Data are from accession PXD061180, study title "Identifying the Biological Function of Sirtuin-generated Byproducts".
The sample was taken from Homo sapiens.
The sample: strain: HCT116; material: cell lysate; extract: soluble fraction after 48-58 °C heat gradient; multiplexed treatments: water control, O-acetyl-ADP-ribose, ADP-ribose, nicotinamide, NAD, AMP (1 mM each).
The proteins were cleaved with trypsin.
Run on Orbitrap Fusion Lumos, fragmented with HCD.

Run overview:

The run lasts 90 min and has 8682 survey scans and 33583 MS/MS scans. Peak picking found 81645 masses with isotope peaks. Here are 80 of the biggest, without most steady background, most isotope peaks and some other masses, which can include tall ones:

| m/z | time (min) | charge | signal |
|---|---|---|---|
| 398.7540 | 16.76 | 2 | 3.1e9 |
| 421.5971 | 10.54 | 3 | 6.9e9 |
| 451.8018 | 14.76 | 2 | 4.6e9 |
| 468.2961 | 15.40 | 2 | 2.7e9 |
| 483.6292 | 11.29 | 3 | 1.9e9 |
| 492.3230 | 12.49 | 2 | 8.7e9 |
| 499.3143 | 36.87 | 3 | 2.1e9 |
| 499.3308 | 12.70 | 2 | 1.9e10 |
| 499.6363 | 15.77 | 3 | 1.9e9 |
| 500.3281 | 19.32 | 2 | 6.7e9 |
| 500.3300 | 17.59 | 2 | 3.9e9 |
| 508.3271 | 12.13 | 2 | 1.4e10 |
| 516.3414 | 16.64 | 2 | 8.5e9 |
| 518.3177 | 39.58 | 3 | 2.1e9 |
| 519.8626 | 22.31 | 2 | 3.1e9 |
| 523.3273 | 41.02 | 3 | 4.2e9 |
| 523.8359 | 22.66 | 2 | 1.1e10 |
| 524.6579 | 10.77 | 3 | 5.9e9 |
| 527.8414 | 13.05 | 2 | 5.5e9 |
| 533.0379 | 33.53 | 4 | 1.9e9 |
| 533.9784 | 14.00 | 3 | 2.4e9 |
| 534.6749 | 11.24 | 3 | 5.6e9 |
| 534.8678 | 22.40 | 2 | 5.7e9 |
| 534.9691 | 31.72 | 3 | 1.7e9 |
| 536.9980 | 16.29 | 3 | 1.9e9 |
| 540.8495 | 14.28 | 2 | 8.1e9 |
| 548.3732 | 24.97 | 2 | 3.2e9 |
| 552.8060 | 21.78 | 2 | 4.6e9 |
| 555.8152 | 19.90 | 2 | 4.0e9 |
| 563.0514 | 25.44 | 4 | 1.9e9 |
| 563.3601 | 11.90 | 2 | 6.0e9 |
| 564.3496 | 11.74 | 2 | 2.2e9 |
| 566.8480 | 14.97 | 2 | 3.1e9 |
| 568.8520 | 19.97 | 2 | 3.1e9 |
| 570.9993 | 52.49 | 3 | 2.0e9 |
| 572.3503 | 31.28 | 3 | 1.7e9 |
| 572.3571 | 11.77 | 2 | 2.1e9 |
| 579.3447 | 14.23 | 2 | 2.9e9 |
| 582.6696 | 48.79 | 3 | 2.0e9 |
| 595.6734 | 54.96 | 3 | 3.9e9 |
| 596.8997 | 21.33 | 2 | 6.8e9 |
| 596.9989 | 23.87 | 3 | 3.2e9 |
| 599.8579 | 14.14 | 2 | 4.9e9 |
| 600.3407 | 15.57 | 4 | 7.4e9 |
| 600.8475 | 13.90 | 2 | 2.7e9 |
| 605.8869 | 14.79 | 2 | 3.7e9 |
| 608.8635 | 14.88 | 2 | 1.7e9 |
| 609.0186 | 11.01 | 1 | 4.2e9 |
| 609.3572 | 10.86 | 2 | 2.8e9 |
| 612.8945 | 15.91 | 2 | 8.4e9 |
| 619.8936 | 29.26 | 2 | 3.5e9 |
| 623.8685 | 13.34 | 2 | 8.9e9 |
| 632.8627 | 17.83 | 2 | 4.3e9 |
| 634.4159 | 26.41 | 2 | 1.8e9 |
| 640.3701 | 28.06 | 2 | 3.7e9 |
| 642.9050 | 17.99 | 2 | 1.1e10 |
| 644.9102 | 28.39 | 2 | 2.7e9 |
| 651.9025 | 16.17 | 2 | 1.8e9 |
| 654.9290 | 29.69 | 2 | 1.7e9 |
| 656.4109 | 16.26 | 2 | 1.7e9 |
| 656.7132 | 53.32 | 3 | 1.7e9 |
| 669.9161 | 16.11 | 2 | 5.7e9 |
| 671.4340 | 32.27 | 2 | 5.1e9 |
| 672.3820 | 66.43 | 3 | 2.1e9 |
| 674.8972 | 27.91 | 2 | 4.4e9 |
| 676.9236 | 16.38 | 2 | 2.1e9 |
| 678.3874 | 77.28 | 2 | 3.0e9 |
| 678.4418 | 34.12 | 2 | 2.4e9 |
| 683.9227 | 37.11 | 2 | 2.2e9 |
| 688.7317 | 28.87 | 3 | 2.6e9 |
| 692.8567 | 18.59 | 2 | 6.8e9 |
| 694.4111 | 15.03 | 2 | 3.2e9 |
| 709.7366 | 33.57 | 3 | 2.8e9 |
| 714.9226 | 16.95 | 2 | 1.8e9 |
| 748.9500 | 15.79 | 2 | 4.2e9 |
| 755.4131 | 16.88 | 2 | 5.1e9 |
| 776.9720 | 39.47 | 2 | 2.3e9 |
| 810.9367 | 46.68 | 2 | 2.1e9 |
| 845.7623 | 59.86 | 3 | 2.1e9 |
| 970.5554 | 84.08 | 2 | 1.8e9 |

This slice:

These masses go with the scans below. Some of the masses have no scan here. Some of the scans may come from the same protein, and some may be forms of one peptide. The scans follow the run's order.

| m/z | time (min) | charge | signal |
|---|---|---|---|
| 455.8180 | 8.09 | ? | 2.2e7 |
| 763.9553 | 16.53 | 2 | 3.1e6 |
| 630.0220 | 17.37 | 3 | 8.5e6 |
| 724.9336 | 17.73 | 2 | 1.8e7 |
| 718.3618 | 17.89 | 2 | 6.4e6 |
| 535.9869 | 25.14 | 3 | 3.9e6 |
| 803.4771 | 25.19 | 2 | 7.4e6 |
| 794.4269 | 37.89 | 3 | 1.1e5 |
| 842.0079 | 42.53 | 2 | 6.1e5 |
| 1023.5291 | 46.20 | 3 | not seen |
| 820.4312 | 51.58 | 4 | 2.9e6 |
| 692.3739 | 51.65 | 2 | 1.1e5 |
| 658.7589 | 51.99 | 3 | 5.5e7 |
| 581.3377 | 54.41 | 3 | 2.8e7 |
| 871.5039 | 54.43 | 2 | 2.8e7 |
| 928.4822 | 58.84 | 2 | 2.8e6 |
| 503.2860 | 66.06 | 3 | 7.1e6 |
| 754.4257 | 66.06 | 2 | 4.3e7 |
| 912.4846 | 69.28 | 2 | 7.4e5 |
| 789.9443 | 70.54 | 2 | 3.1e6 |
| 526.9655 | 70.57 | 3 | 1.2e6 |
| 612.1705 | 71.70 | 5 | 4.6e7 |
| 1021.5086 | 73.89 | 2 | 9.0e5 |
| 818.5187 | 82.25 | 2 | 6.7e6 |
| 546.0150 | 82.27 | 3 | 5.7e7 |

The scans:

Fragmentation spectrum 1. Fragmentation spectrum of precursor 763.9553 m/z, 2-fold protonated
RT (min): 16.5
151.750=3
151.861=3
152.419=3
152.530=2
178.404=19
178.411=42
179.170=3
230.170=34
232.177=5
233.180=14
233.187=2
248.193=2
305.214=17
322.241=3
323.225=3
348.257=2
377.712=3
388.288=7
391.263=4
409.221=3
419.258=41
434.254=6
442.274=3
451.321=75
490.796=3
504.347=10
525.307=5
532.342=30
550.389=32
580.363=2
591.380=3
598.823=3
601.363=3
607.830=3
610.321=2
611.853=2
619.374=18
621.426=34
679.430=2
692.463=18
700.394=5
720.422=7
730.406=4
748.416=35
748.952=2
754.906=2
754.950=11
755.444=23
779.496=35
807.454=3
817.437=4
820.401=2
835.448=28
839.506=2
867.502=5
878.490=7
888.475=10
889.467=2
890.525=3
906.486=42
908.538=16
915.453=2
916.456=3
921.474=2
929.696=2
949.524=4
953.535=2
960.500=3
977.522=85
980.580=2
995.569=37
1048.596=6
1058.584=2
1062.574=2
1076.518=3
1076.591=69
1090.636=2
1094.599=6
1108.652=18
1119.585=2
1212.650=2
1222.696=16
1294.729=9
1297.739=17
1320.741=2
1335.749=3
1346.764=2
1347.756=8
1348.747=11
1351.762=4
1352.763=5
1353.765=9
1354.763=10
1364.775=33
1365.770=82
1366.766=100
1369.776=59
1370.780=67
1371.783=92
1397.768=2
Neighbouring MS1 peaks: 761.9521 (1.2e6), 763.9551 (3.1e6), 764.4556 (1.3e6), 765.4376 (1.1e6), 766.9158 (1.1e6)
Labelled peaks: 451.321: y1; 550.389: y2; 621.426: y3; 692.463: y4; 779.496: y5; 908.538: y6; 995.569: y7; 1108.652: y8; 419.258: b1; 532.342: b2; 619.374: b3; 748.416: b4; 835.448: b5; 906.486: b6; 977.522: b7; 1076.591: b8; 890.525: y6-H2O; 1090.636: y8-H2O; 601.363: b3-H2O; 730.406: b4-H2O; 817.437: b5-H2O; 888.475: b6-H2O; 889.467: b6-NH3; 960.500: b7-NH3; 1058.584: b8-H2O; 391.263: a1; 504.347: a2; 591.380: a3; 720.422: a4; 807.454: a5; 878.490: a6; 949.524: a7; 1048.596: a8; 754.950: prec-H2O²⁺; 755.444: prec-NH3²⁺; 305.214: whole tag
Proposed sequence: (tmtpro)-NLSESAAVK(tmtpro)
Match confidence: very strong
Source protein: Parkinson disease protein 7 (PARK7, Q99497)

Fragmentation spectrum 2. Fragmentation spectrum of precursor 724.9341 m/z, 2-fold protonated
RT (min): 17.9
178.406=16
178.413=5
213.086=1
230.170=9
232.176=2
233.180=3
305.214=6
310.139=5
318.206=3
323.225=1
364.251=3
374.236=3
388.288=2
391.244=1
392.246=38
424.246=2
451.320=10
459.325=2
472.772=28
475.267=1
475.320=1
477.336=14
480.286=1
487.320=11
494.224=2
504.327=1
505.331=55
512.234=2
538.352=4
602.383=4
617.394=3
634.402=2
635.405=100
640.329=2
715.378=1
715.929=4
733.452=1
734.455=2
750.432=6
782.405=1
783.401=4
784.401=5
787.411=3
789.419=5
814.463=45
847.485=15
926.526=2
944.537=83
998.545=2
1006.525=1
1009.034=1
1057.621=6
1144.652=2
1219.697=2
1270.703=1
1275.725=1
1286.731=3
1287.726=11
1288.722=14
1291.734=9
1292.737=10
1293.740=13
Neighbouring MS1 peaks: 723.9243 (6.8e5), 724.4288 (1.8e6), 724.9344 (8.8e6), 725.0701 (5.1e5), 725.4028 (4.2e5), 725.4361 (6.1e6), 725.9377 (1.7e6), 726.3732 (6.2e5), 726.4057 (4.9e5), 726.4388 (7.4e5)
Labelled peaks: 451.320: y1; 538.352: y2; 635.405: y3; 750.432: y4; 847.485: y5; 424.246: y5²⁺; 944.537: y6; 472.772: y6²⁺; 1057.621: y7; 392.246: b1; 505.331: b2; 602.383: b3; 814.463: b5; 998.545: b7; 617.394: y3-H2O; 926.526: y6-H2O; 487.320: b2-H2O; 364.251: a1; 477.336: a2; 715.929: prec-H2O²⁺; 213.086: internal PD; 310.139: internal PPD; 494.224: internal PPDPS; 305.214: whole tag
Proposed sequence: (tmtpro)-SLPPDPSK(tmtpro)
Match confidence: very strong
Source protein: Filamin-B (FLNB, O75369)

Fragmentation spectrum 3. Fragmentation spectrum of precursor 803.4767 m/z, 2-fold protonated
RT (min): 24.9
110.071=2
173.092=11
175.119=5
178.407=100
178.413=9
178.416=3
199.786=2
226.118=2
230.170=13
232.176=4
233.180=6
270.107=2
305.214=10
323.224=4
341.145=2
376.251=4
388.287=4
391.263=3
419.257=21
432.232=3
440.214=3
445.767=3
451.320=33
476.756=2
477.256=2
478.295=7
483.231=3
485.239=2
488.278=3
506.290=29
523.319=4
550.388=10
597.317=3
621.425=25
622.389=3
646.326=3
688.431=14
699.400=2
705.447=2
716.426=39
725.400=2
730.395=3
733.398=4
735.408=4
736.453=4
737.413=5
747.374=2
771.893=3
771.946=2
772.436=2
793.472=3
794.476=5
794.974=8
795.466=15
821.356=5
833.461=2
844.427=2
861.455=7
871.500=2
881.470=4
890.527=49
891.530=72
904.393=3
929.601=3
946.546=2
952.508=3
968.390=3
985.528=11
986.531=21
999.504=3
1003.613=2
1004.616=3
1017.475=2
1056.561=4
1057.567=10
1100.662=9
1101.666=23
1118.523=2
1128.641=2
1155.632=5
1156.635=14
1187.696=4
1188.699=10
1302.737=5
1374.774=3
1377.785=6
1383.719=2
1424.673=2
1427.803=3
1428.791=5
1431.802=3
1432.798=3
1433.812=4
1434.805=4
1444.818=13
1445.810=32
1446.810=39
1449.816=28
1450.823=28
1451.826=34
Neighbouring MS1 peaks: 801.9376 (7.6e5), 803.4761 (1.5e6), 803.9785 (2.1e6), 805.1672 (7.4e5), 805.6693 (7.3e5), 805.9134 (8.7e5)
Labelled peaks: 451.320: y1; 550.388: y2; 621.425: y3; 736.453: y4; 793.472: y5; 890.527: y6; 445.767: y6²⁺; 1003.613: y7; 1100.662: y8; 1187.696: y9; 419.257: b1; 506.290: b2; 716.426: b4; 985.528: b7; 1056.561: b8; 1155.632: b9; 488.278: b2-H2O; 699.400: b4-NH3; 795.466: b5-H2O; 391.263: a1; 478.295: a2; 688.431: a4; 794.476: prec-H2O²⁺; 270.107: internal PGD; 341.145: internal PGDA; 440.214: internal PGDAV; 305.214: whole tag; 794.974: prec-H2O²⁺ isotope
Proposed sequence: (tmtpro)-NSPLPGDAVK(tmtpro)
Match confidence: very strong
Source protein: Filamin-B (FLNB, O75369)

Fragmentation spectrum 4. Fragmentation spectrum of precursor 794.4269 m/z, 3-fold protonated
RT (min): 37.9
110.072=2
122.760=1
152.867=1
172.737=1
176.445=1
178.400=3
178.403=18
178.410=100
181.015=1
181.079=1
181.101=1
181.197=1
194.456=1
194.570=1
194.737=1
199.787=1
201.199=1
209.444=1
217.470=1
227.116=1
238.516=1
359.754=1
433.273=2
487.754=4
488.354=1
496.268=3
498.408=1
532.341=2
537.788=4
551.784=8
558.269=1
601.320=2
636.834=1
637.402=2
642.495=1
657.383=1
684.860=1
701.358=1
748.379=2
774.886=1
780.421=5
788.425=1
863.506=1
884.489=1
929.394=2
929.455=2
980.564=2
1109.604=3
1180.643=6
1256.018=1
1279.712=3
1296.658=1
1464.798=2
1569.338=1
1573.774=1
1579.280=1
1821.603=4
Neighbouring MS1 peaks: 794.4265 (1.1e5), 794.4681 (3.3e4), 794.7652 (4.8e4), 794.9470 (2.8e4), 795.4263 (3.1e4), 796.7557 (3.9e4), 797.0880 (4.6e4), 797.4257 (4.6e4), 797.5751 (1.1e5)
Labelled peaks: 980.564: y9; 1109.604: y10; 1180.643: y11; 1279.712: y12; 1464.798: y14; 780.421: b5; 487.754: b7²⁺; 551.784: b8²⁺; 601.320: b9²⁺; 636.834: b10²⁺; 701.358: b11²⁺; 788.425: prec-H2O³⁺; 110.072: immonium H
Proposed sequence: (tmtpro)-GFGVDHGQVAEQSAGVLHLR
Match confidence: strong
Source protein: Malonyl-CoA decarboxylase, mitochondrial (MLYCD, O95822)

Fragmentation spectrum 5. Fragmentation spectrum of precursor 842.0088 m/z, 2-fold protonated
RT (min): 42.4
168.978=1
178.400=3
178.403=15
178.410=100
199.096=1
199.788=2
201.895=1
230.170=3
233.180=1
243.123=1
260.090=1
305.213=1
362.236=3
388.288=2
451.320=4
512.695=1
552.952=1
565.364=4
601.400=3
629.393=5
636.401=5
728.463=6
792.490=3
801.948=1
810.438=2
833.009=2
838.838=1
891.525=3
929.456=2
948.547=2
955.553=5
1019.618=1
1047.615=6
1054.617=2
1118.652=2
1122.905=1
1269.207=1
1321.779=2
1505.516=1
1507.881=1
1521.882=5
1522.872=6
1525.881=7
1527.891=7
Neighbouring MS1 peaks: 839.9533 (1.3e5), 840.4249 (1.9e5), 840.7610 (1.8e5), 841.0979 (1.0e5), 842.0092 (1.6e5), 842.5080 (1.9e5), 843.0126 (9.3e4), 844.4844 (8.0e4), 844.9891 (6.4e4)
Labelled peaks: 451.320: y1; 565.364: y2; 636.401: y3; 792.490: y5; 955.553: y6; 1054.617: y7; 1321.779: y10; 362.236: b1; 629.393: b4; 728.463: b5; 891.525: b6; 948.547: b7; 1047.615: b8; 1118.652: b9; 601.400: a4; 1019.618: a8; 833.009: prec-H2O²⁺; 305.213: whole tag
Proposed sequence: (tmtpro)-GPGLVYGVANK(tmtpro)
Match confidence: very strong
Source protein: Filamin-B (FLNB, O75369)

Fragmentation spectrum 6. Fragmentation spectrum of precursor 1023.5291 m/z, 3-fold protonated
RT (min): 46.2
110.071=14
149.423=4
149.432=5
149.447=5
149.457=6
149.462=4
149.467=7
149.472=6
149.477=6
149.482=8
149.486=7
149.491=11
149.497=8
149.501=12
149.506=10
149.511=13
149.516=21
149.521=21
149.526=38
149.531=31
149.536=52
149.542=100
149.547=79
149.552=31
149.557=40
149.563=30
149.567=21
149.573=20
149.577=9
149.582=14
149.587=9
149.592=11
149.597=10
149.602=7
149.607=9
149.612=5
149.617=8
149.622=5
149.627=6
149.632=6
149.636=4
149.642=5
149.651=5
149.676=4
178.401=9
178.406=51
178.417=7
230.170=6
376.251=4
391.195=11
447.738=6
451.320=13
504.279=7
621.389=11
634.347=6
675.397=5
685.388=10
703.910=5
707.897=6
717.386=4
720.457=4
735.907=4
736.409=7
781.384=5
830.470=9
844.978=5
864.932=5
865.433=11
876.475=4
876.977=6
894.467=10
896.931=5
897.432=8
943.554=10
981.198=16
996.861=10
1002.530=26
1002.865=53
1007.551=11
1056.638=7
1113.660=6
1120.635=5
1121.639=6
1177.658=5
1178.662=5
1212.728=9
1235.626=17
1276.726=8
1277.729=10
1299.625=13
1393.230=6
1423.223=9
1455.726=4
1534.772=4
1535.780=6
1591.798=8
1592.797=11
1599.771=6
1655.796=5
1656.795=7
Labelled peaks: 451.320: y1; 685.388: y3; 1299.625: y8; 1655.796: y12; 896.931: y13²⁺; 376.251: b1; 634.347: b4; 781.384: b5; 894.467: b6; 1007.551: b7; 1120.635: b8; 1177.658: b9; 1276.726: b10; 735.907: b12²⁺; 621.389: y3-CH4SO; 720.457: y4-CH4SO; 1235.626: y8-CH4SO; 1534.772: y11-CH4SO; 1591.798: y12-CH4SO; 864.932: y13-CH4SO²⁺; 717.386: b5-CH4SO; 830.470: b6-CH4SO; 943.554: b7-CH4SO; 1056.638: b8-CH4SO; 1113.660: b9-CH4SO; 1212.728: b10-CH4SO; 876.475: b15-H2O²⁺; 110.071: immonium H; 736.409: b12²⁺ isotope; 865.433: y13-CH4SO²⁺ isotope; 876.977: b15-H2O²⁺ isotope; 897.432: y13²⁺ isotope; 1121.639: b8 isotope; 1178.662: b9 isotope; 1277.729: b10 isotope; 1535.780: y11-CH4SO isotope; 1592.797: y12-CH4SO isotope; 1656.795: y12 isotope
Proposed sequence: (tmtpro)-AGSNM(ox)LLIGVHGPTTPC(cam)EEVSM(ox)K(tmtpro)
Match confidence: strong
Source protein: Filamin-B (FLNB, O75369)

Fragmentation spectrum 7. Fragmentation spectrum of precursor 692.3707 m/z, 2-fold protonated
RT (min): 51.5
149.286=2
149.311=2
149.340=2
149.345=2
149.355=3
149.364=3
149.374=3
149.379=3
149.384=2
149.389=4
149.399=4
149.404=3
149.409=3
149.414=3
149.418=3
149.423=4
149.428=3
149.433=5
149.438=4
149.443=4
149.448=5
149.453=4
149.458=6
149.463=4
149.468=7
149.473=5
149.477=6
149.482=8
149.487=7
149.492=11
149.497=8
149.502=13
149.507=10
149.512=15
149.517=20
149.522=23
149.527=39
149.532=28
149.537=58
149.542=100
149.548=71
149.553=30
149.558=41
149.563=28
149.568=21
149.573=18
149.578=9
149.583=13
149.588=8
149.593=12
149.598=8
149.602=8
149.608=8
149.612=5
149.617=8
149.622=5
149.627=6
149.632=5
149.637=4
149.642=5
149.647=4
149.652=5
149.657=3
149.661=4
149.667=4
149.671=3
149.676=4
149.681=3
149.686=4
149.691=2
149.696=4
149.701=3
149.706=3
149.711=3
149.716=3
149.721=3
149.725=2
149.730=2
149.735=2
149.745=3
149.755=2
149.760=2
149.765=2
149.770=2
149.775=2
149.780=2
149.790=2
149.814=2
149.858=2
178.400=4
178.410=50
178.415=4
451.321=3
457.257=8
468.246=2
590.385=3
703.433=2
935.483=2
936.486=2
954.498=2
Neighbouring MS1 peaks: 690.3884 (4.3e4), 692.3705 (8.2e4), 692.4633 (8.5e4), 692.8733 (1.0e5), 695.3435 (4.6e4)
Labelled peaks: no ion series assigned
Proposed sequence: unassigned

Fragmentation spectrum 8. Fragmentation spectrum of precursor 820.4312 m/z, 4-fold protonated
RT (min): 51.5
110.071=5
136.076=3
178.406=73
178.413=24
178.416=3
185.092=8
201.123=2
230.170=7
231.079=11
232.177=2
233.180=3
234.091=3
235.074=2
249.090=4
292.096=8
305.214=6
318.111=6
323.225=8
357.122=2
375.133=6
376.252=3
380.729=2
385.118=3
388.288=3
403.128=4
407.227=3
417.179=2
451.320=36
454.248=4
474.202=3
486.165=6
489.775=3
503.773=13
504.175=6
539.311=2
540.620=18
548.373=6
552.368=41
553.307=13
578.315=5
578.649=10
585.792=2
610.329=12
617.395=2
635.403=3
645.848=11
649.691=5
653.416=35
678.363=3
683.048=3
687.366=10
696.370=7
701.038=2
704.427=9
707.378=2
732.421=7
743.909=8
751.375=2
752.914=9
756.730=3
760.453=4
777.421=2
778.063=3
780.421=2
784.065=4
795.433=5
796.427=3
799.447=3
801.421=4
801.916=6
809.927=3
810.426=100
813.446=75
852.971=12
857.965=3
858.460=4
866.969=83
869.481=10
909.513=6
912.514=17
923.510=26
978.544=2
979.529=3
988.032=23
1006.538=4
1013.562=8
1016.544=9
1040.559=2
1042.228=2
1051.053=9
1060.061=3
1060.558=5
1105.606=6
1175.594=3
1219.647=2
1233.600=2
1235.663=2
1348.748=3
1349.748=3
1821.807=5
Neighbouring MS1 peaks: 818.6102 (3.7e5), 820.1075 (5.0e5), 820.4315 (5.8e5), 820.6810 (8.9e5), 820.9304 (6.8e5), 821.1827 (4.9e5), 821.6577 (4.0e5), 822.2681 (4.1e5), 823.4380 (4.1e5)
Labelled peaks: 451.320: y1; 552.368: y2; 653.416: y3; 813.446: y4; 407.227: y4²⁺; 912.514: y5; 1013.562: y6; 376.252: b1; 732.421: b4; 869.481: b5; 1006.538: b6; 503.773: b6²⁺; 1105.606: b7; 553.307: b7²⁺; 1219.647: b8; 610.329: b8²⁺; 645.848: b9²⁺; 696.370: b10²⁺; 752.914: b11²⁺; 810.426: b12²⁺; 540.620: b12³⁺; 866.969: b13²⁺; 578.315: b13³⁺; 923.510: b14²⁺; 988.032: b15²⁺; 1016.544: b16²⁺; 1060.061: b17²⁺; 635.403: y3-H2O; 795.433: y4-H2O; 687.366: b10-H2O²⁺; 743.909: b11-H2O²⁺; 801.421: b12-H2O²⁺; 801.916: b12-NH3²⁺; 857.965: b13-H2O²⁺; 858.460: b13-NH3²⁺; 1051.053: b17-H2O²⁺; 1175.594: b19-NH3²⁺; 704.427: a4; 978.544: a6; 201.123: internal TV; 231.079: internal M(ox)T-H2O; 235.074: internal SM(ox); 249.090: internal M(ox)T; 292.096: internal GSM(ox); 110.071: immonium H; 305.214: whole tag; 578.649: b13³⁺ isotope; 1060.558: b17²⁺ isotope
Proposed sequence: (tmtpro)-ALNEHHVNATLDLIEGSM(ox)TVC(cam)TTK(tmtpro)
Match confidence: very strong
Source protein: KRR1 small subunit processome component homolog (KRR1, Q13601)

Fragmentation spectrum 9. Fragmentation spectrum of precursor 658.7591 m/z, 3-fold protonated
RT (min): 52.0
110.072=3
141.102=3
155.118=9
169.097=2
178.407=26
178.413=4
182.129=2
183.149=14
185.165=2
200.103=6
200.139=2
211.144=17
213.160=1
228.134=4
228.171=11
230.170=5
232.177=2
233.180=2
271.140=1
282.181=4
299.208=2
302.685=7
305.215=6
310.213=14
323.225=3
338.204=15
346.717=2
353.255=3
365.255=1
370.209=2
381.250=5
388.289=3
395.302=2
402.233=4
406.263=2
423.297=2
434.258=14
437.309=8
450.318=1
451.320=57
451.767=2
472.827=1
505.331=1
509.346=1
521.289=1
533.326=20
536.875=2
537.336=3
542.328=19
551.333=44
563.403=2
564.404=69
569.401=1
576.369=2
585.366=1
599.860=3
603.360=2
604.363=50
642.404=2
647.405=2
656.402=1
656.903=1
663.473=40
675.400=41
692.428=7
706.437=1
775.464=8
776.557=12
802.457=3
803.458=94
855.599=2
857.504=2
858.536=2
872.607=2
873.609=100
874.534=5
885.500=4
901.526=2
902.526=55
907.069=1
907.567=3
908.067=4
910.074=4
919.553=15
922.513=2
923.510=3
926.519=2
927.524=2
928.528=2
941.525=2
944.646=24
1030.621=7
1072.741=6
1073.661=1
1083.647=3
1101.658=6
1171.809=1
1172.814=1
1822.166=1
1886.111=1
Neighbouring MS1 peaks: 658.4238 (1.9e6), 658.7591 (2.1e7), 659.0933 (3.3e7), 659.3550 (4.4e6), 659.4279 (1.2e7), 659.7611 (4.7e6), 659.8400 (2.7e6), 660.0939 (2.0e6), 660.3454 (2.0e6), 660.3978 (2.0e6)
Labelled peaks: 451.320: y1; 564.404: y2; 663.473: y3; 776.557: y4; 873.609: y5; 437.309: y5²⁺; 944.646: y6; 472.827: y6²⁺; 1030.621: b7; 1101.658: b8; 551.333: b8²⁺; 599.860: b9²⁺; 656.402: b10²⁺; 1083.647: b8-H2O; 542.328: b8-H2O²⁺; 1073.661: a8; 141.102: internal AP-CO; 169.097: internal AP; 183.149: internal PL-CO; 185.165: internal LV-CO; 200.103: internal AQ; 200.139: internal QV-CO; 211.144: internal PL; 213.160: internal LV; 228.134: internal QV; 271.140: internal AAQ; 282.181: internal APL; 310.213: internal PLV; 370.209: internal VAAQ; 381.250: internal APLV; 423.297: internal PLVL; 305.215: whole tag; 656.903: b10²⁺ isotope
Proposed sequence: EVAAQVK(tmtpro)APLVLK(tmtpro)
Match confidence: very strong
Source protein: Parkinson disease protein 7 (PARK7, Q99497)

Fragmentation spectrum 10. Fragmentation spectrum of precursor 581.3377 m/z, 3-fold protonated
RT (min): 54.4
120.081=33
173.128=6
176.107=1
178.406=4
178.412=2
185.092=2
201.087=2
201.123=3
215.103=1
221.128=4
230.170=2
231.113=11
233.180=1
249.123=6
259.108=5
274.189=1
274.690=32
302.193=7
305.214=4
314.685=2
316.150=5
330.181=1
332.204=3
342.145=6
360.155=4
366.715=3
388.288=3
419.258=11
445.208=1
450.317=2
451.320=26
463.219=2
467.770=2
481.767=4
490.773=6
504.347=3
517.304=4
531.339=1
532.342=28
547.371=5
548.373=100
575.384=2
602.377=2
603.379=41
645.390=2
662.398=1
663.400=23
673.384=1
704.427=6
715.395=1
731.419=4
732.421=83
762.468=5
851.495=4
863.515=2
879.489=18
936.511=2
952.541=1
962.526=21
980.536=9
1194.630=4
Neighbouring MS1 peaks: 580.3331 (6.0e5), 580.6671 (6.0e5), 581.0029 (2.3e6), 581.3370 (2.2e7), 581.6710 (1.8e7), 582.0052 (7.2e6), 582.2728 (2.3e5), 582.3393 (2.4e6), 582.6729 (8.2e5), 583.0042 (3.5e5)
Labelled peaks: 451.320: y1; 548.373: y2; 274.690: y2²⁺; 663.400: y3; 332.204: y3²⁺; 762.468: y4; 863.515: y5; 419.258: b1; 532.342: b2; 603.379: b3; 732.421: b4; 879.489: b5; 980.536: b6; 1194.630: b8; 645.390: y3-H2O; 715.395: b4-NH3; 962.526: b6-H2O; 504.347: a2; 575.384: a3; 704.427: a4; 851.495: a5; 952.541: a6; 173.128: internal TV-CO; 201.087: internal AE; 201.123: internal TV; 215.103: internal VD; 221.128: internal FT-CO; 231.113: internal FT-H2O; 249.123: internal FT; 316.150: internal TVD; 463.219: internal FTVD; 120.081: immonium F; 305.214: whole tag
Proposed sequence: (tmtpro)-NLAEFTVDPK(tmtpro)
Match confidence: very strong
Source protein: Filamin-B (FLNB, O75369)

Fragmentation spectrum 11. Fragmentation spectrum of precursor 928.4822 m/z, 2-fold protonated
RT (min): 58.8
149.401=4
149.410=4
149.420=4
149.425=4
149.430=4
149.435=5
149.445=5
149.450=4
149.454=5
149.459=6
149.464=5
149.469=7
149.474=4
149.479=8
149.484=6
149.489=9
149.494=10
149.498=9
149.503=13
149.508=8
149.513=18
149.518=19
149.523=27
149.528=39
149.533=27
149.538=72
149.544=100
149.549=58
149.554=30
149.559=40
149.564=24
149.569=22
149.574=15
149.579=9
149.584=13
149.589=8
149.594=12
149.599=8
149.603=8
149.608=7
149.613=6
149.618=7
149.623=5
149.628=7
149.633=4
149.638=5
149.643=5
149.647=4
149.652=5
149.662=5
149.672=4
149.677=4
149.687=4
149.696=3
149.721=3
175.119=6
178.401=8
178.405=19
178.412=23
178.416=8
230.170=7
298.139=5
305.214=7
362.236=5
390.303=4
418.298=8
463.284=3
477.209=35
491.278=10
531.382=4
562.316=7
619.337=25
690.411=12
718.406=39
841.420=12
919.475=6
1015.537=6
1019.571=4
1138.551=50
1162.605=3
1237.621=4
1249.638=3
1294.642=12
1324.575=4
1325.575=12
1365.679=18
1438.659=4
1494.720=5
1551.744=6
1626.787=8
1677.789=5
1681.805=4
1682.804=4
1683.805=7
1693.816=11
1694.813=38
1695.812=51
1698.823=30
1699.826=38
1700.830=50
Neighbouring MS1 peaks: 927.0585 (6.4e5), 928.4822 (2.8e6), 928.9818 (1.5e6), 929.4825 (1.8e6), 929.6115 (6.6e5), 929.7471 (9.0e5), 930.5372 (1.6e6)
Labelled peaks: 175.119: y1; 841.420: y6; 1138.551: y9; 1237.621: y10; 1294.642: y11; 1365.679: y12; 1494.720: y13; 362.236: b1; 491.278: b2; 562.316: b3; 619.337: b4; 718.406: b5; 1015.537: b8; 1162.605: b9; 1249.638: b10; 477.209: y3-NH3; 463.284: a2; 690.411: a5; 919.475: prec-H2O²⁺; 305.214: whole tag
Proposed sequence: (tmtpro)-GEAGVPAEFSIW(diox)TR
Match confidence: strong
Source protein: Filamin-B (FLNB, O75369)

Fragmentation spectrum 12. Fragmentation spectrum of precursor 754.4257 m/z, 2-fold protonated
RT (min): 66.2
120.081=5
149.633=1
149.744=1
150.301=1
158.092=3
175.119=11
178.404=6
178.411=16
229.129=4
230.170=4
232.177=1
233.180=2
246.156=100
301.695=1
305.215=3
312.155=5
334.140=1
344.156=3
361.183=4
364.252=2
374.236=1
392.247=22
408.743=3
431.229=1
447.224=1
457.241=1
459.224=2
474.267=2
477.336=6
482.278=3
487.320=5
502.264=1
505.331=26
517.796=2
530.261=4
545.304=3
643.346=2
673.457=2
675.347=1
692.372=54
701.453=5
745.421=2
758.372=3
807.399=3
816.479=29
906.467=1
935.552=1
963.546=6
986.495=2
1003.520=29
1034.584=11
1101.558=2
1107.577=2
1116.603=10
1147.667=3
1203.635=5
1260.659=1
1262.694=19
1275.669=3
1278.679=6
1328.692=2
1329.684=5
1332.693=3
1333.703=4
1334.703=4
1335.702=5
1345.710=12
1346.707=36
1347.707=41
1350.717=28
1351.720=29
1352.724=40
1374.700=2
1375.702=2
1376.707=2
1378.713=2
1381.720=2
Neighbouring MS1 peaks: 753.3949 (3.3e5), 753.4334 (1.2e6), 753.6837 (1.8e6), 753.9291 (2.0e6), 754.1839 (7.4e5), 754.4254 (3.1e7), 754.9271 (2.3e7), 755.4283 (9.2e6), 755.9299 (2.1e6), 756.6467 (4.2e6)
Labelled peaks: 175.119: y1; 246.156: y2; 361.183: y3; 474.267: y4; 545.304: y5; 692.372: y6; 807.399: y7; 906.467: y8; 1003.520: y9; 502.264: y9²⁺; 1116.603: y10; 392.247: b1; 505.331: b2; 701.453: b4; 816.479: b5; 963.546: b6; 1034.584: b7; 1147.667: b8; 1262.694: b9; 158.092: y1-NH3; 229.129: y2-NH3; 344.156: y3-NH3; 457.241: y4-NH3; 675.347: y6-NH3; 986.495: y9-NH3; 487.320: b2-H2O; 364.252: a1; 477.336: a2; 673.457: a4; 935.552: a6; 745.421: prec-H2O²⁺; 312.155: internal PVD; 334.140: internal DFA; 447.224: internal DFAI; 459.224: internal PVDF; 530.261: internal PVDFA; 643.346: internal PVDFAI; 120.081: immonium F; 305.215: whole tag
Proposed sequence: (tmtpro)-SLPVDFAIDAR
Match confidence: very strong
Source protein: Filamin-B (FLNB, O75369)

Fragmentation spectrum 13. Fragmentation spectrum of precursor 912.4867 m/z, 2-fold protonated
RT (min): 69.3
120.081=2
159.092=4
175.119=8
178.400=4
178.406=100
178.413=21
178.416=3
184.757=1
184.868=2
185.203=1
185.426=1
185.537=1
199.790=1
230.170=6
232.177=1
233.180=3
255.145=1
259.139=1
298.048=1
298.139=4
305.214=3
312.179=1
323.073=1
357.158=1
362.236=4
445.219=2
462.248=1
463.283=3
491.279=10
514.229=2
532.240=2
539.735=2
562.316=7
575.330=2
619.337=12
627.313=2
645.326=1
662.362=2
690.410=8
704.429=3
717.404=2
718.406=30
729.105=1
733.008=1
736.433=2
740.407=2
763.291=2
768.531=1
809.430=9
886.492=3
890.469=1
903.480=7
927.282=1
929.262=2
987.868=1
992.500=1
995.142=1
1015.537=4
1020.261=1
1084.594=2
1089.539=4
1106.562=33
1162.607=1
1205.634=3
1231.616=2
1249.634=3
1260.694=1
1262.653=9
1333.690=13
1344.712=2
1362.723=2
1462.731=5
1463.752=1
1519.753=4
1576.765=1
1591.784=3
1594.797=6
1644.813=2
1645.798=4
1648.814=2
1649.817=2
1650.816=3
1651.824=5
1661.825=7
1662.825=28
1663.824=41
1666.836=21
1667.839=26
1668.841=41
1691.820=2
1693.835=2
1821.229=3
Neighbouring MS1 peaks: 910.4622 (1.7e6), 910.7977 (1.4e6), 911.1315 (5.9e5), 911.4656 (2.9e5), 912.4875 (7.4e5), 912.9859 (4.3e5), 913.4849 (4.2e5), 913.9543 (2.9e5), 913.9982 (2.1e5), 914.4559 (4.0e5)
Compared with scan 11, this peptide measures about 31.99 Da lighter. The peaks in common include scan 11's b2, b3, b4, b5, b8, b9, b10 and y1. Shifted by that mass: scan 11's y6 to 809.430, y9 to 1106.562, y10 to 1205.634, y11 to 1262.653, y12 to 1333.690.
Labelled peaks: 175.119: y1; 462.248: y3; 575.330: y4; 662.362: y5; 809.430: y6; 1106.562: y9; 1205.634: y10; 1262.653: y11; 1333.690: y12; 1462.731: y13; 362.236: b1; 491.279: b2; 562.316: b3; 619.337: b4; 718.406: b5; 886.492: b7; 1015.537: b8; 1162.607: b9; 1249.634: b10; 1362.723: b11; 259.139: y2-NH3; 445.219: y3-NH3; 1089.539: y9-NH3; 1344.712: b11-H2O; 463.283: a2; 690.410: a5; 903.480: prec-H2O²⁺; 298.139: internal PAE; 532.240: internal PAEFS; 645.326: internal PAEFSI; 120.081: immonium F; 159.092: immonium W; 305.214: whole tag
Proposed sequence: (tmtpro)-GEAGVPAEFSIWTR
Match confidence: very strong
Source protein: Filamin-B (FLNB, O75369)

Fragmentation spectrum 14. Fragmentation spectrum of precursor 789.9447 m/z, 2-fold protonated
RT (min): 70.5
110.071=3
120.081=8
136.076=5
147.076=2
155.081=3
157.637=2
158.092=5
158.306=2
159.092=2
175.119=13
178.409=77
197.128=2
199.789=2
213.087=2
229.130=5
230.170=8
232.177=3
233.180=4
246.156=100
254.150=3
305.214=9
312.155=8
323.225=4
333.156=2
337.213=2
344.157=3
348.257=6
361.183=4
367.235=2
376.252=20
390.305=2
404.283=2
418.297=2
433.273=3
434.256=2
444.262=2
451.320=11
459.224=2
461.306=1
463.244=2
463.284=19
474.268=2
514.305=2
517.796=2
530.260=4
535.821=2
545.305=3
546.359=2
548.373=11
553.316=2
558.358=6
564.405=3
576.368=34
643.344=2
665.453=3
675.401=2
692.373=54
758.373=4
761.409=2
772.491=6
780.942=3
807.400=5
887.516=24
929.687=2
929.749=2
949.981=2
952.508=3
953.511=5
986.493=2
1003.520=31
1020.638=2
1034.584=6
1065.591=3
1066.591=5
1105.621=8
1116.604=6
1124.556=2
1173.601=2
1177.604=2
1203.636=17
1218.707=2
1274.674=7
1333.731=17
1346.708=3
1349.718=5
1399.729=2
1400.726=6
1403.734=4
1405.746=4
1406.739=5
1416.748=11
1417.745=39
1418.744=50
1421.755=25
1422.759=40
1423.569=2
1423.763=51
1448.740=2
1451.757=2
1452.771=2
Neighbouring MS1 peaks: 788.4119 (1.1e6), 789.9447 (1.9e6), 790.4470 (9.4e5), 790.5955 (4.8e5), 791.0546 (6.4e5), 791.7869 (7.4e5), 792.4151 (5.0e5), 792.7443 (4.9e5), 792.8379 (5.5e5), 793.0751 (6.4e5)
Against scan 12, the neutral mass is about 71.04 Da heavier. The peaks in common include that scan's y2, y3, y4, y5, y6, y7, y9 and y10. Moved by the same mass: scan 12's b1 to 463.284 (b2 here), b2 to 576.368 (b3 here), b4 to 772.491 (b5 here), b5 to 887.516 (b6 here), b6 to 1034.584 (b7 here).
Labelled peaks: 175.119: y1; 246.156: y2; 361.183: y3; 474.268: y4; 545.305: y5; 692.373: y6; 807.400: y7; 1003.520: y9; 1116.604: y10; 1203.636: y11; 376.252: b1; 463.284: b2; 576.368: b3; 772.491: b5; 887.516: b6; 1034.584: b7; 1105.621: b8; 1218.707: b9; 1333.731: b10; 158.092: y1-NH3; 229.130: y2-NH3; 344.157: y3-NH3; 986.493: y9-NH3; 558.358: b3-H2O; 348.257: a1; 548.373: a3; 780.942: prec-H2O²⁺; 197.128: internal PV; 312.155: internal PVD; 459.224: internal PVDF; 530.260: internal PVDFA; 643.344: internal PVDFAI; 120.081: immonium F; 305.214: whole tag
Proposed sequence: (tmtpro)-ASLPVDFAIDAR
Match confidence: very strong
Source protein: Filamin-B (FLNB, O75369)

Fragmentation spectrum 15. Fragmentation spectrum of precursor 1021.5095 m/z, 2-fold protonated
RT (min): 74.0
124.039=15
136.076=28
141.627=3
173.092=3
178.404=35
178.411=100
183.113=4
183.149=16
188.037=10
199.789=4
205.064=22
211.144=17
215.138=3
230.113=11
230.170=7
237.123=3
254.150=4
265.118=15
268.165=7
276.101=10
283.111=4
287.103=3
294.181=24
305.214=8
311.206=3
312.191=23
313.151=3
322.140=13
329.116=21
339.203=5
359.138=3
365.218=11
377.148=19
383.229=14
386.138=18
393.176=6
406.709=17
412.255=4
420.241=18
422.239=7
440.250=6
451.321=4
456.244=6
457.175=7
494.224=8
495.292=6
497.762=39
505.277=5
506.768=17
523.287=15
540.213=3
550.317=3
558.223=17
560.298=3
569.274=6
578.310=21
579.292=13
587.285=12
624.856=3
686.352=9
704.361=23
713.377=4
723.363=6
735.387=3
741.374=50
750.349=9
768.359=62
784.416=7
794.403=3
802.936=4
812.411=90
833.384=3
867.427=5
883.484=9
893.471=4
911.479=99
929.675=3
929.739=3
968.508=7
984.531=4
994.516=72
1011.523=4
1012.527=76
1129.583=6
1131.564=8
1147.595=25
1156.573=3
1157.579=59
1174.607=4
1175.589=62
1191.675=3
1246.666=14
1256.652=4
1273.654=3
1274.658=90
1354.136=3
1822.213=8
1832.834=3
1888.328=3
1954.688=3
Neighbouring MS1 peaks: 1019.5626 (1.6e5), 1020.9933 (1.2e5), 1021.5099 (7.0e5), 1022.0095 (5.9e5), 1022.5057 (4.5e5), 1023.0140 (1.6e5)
Labelled peaks: 329.116: y2; 386.138: y3; 457.175: y4; 558.223: y5; 768.359: y7; 867.427: y8; 420.241: b1; 578.310: b3; 741.374: b4; 812.411: b5; 911.479: b6; 1012.527: b7; 1175.589: b8; 1274.658: b9; 265.118: y2-CH4SO; 322.140: y3-CH4SO; 393.176: y4-CH4SO; 494.224: y5-CH4SO; 540.213: y5-H2O; 704.361: y7-CH4SO; 750.349: y7-H2O; 560.298: b3-H2O; 723.363: b4-H2O; 794.403: b5-H2O; 893.471: b6-H2O; 994.516: b7-H2O; 1157.579: b8-H2O; 1256.652: b9-H2O; 550.317: a3; 713.377: a4; 784.416: a5; 883.484: a6; 984.531: a7; 1147.595: a8; 1246.666: a9; 173.092: internal TA; 183.149: internal PL-CO; 205.064: internal GM(ox); 211.144: internal PL; 215.138: internal LT; 230.113: internal TAG; 276.101: internal AGM(ox); 294.181: internal PLT-H2O; 312.191: internal PLT; 377.148: internal TAGM(ox); 383.229: internal PLTA; 440.250: internal PLTAG; 587.285: internal PLTAGM(ox); 136.076: immonium Y; 305.214: whole tag
Proposed sequence: (tmtpro)-DGTYAVTYVPLTAGM(ox)Y
Match confidence: very strong
Source protein: Filamin-B (FLNB, O75369)

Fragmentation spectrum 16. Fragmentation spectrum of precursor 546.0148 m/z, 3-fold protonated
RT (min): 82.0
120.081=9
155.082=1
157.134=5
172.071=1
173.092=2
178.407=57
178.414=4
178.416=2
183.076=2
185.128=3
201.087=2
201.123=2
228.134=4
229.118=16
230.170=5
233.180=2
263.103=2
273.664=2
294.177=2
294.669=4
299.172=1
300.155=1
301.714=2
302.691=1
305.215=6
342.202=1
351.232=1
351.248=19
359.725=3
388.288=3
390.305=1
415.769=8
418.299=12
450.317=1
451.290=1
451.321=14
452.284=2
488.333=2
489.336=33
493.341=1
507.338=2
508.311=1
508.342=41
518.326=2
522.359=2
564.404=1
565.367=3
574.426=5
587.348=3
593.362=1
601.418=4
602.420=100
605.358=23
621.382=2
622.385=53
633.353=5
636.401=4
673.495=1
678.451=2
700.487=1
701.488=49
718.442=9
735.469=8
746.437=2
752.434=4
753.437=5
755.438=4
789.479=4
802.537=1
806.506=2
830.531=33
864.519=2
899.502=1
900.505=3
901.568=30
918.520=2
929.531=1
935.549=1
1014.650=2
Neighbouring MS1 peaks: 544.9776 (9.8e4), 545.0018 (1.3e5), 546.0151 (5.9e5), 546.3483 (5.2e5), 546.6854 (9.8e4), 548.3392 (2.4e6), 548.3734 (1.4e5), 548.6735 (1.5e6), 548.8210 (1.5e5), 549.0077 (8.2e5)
Labelled peaks: 451.321: y1; 508.342: y2; 622.385: y3; 735.469: y4; 806.506: y5; 935.549: y6; 418.299: b1; 489.336: b2; 602.420: b3; 701.488: b4; 830.531: b5; 901.568: b6; 1014.650: b7; 605.358: y3-NH3; 718.442: y4-NH3; 359.725: y4-NH3²⁺; 789.479: y5-NH3; 918.520: y6-NH3; 390.305: a1; 574.426: a3; 673.495: a4; 802.537: a5; 157.134: internal AI-CO; 172.071: internal NG; 173.092: internal EA-CO; 183.076: internal EA-H2O; 185.128: internal AI; 201.087: internal EA; 201.123: internal VE-CO; 228.134: internal LN; 229.118: internal VE; 299.172: internal ALN; 300.155: internal VEA; 342.202: internal IVE; 305.215: whole tag
Proposed sequence: (tmtpro)-LAIVEALNGK(tmtpro)
Match confidence: very strong
Source protein: Parkinson disease protein 7 (PARK7, Q99497)

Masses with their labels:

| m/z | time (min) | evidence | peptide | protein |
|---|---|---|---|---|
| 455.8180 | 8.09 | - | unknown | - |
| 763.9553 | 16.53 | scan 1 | (tmtpro)-NLSESAAVK(tmtpro) | PARK7 |
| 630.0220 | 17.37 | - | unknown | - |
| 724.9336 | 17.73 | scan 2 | (tmtpro)-SLPPDPSK(tmtpro) | FLNB |
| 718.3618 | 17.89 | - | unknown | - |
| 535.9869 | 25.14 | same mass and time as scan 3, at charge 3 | (tmtpro)-NSPLPGDAVK(tmtpro) | FLNB |
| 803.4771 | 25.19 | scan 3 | (tmtpro)-NSPLPGDAVK(tmtpro) | FLNB |
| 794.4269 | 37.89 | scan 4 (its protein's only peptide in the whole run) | (tmtpro)-GFGVDHGQVAEQSAGVLHLR | MLYCD (rests on one peptide) |
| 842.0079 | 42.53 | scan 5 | (tmtpro)-GPGLVYGVANK(tmtpro) | FLNB |
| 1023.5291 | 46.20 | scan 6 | (tmtpro)-AGSNM(ox)LLIGVHGPTTPC(cam)EEVSM(ox)K(tmtpro) | FLNB |
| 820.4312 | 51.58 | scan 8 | (tmtpro)-ALNEHHVNATLDLIEGSM(ox)TVC(cam)TTK(tmtpro) | KRR1 |
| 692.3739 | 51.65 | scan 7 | unknown | - |
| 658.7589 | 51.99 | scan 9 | EVAAQVK(tmtpro)APLVLK(tmtpro) | PARK7 |
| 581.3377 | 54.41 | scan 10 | (tmtpro)-NLAEFTVDPK(tmtpro) | FLNB |
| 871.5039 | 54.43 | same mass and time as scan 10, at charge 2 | (tmtpro)-NLAEFTVDPK(tmtpro) | FLNB |
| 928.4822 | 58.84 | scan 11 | (tmtpro)-GEAGVPAEFSIW(diox)TR | FLNB |
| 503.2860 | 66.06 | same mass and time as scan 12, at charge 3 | (tmtpro)-SLPVDFAIDAR | FLNB |
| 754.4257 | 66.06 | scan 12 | (tmtpro)-SLPVDFAIDAR | FLNB |
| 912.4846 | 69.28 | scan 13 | (tmtpro)-GEAGVPAEFSIWTR | FLNB |
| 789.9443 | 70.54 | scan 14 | (tmtpro)-ASLPVDFAIDAR | FLNB |
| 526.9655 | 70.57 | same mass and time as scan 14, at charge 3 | (tmtpro)-ASLPVDFAIDAR | FLNB |
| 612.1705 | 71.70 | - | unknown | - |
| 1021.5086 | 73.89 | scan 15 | (tmtpro)-DGTYAVTYVPLTAGM(ox)Y | FLNB |
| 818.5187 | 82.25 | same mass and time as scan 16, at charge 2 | (tmtpro)-LAIVEALNGK(tmtpro) | PARK7 |
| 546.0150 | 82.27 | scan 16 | (tmtpro)-LAIVEALNGK(tmtpro) | PARK7 |

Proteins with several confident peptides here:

- Scans 1, 9 and 16: 3 peptides of Parkinson disease protein 7 (PARK7, Q99497). These scans cover residues 81-89 and 166-188 of its 189 residues.
- Scans 2, 3, 5, 6, 10, 11, 12, 13, 14 and 15: 9 peptides of Filamin-B (FLNB, O75369). These scans cover residues 664-673, 885-894, 1035-1042, 1187-1202, 1534-1545, 1828-1838, 2206-2219 and 2540-2562 of its 2602 residues.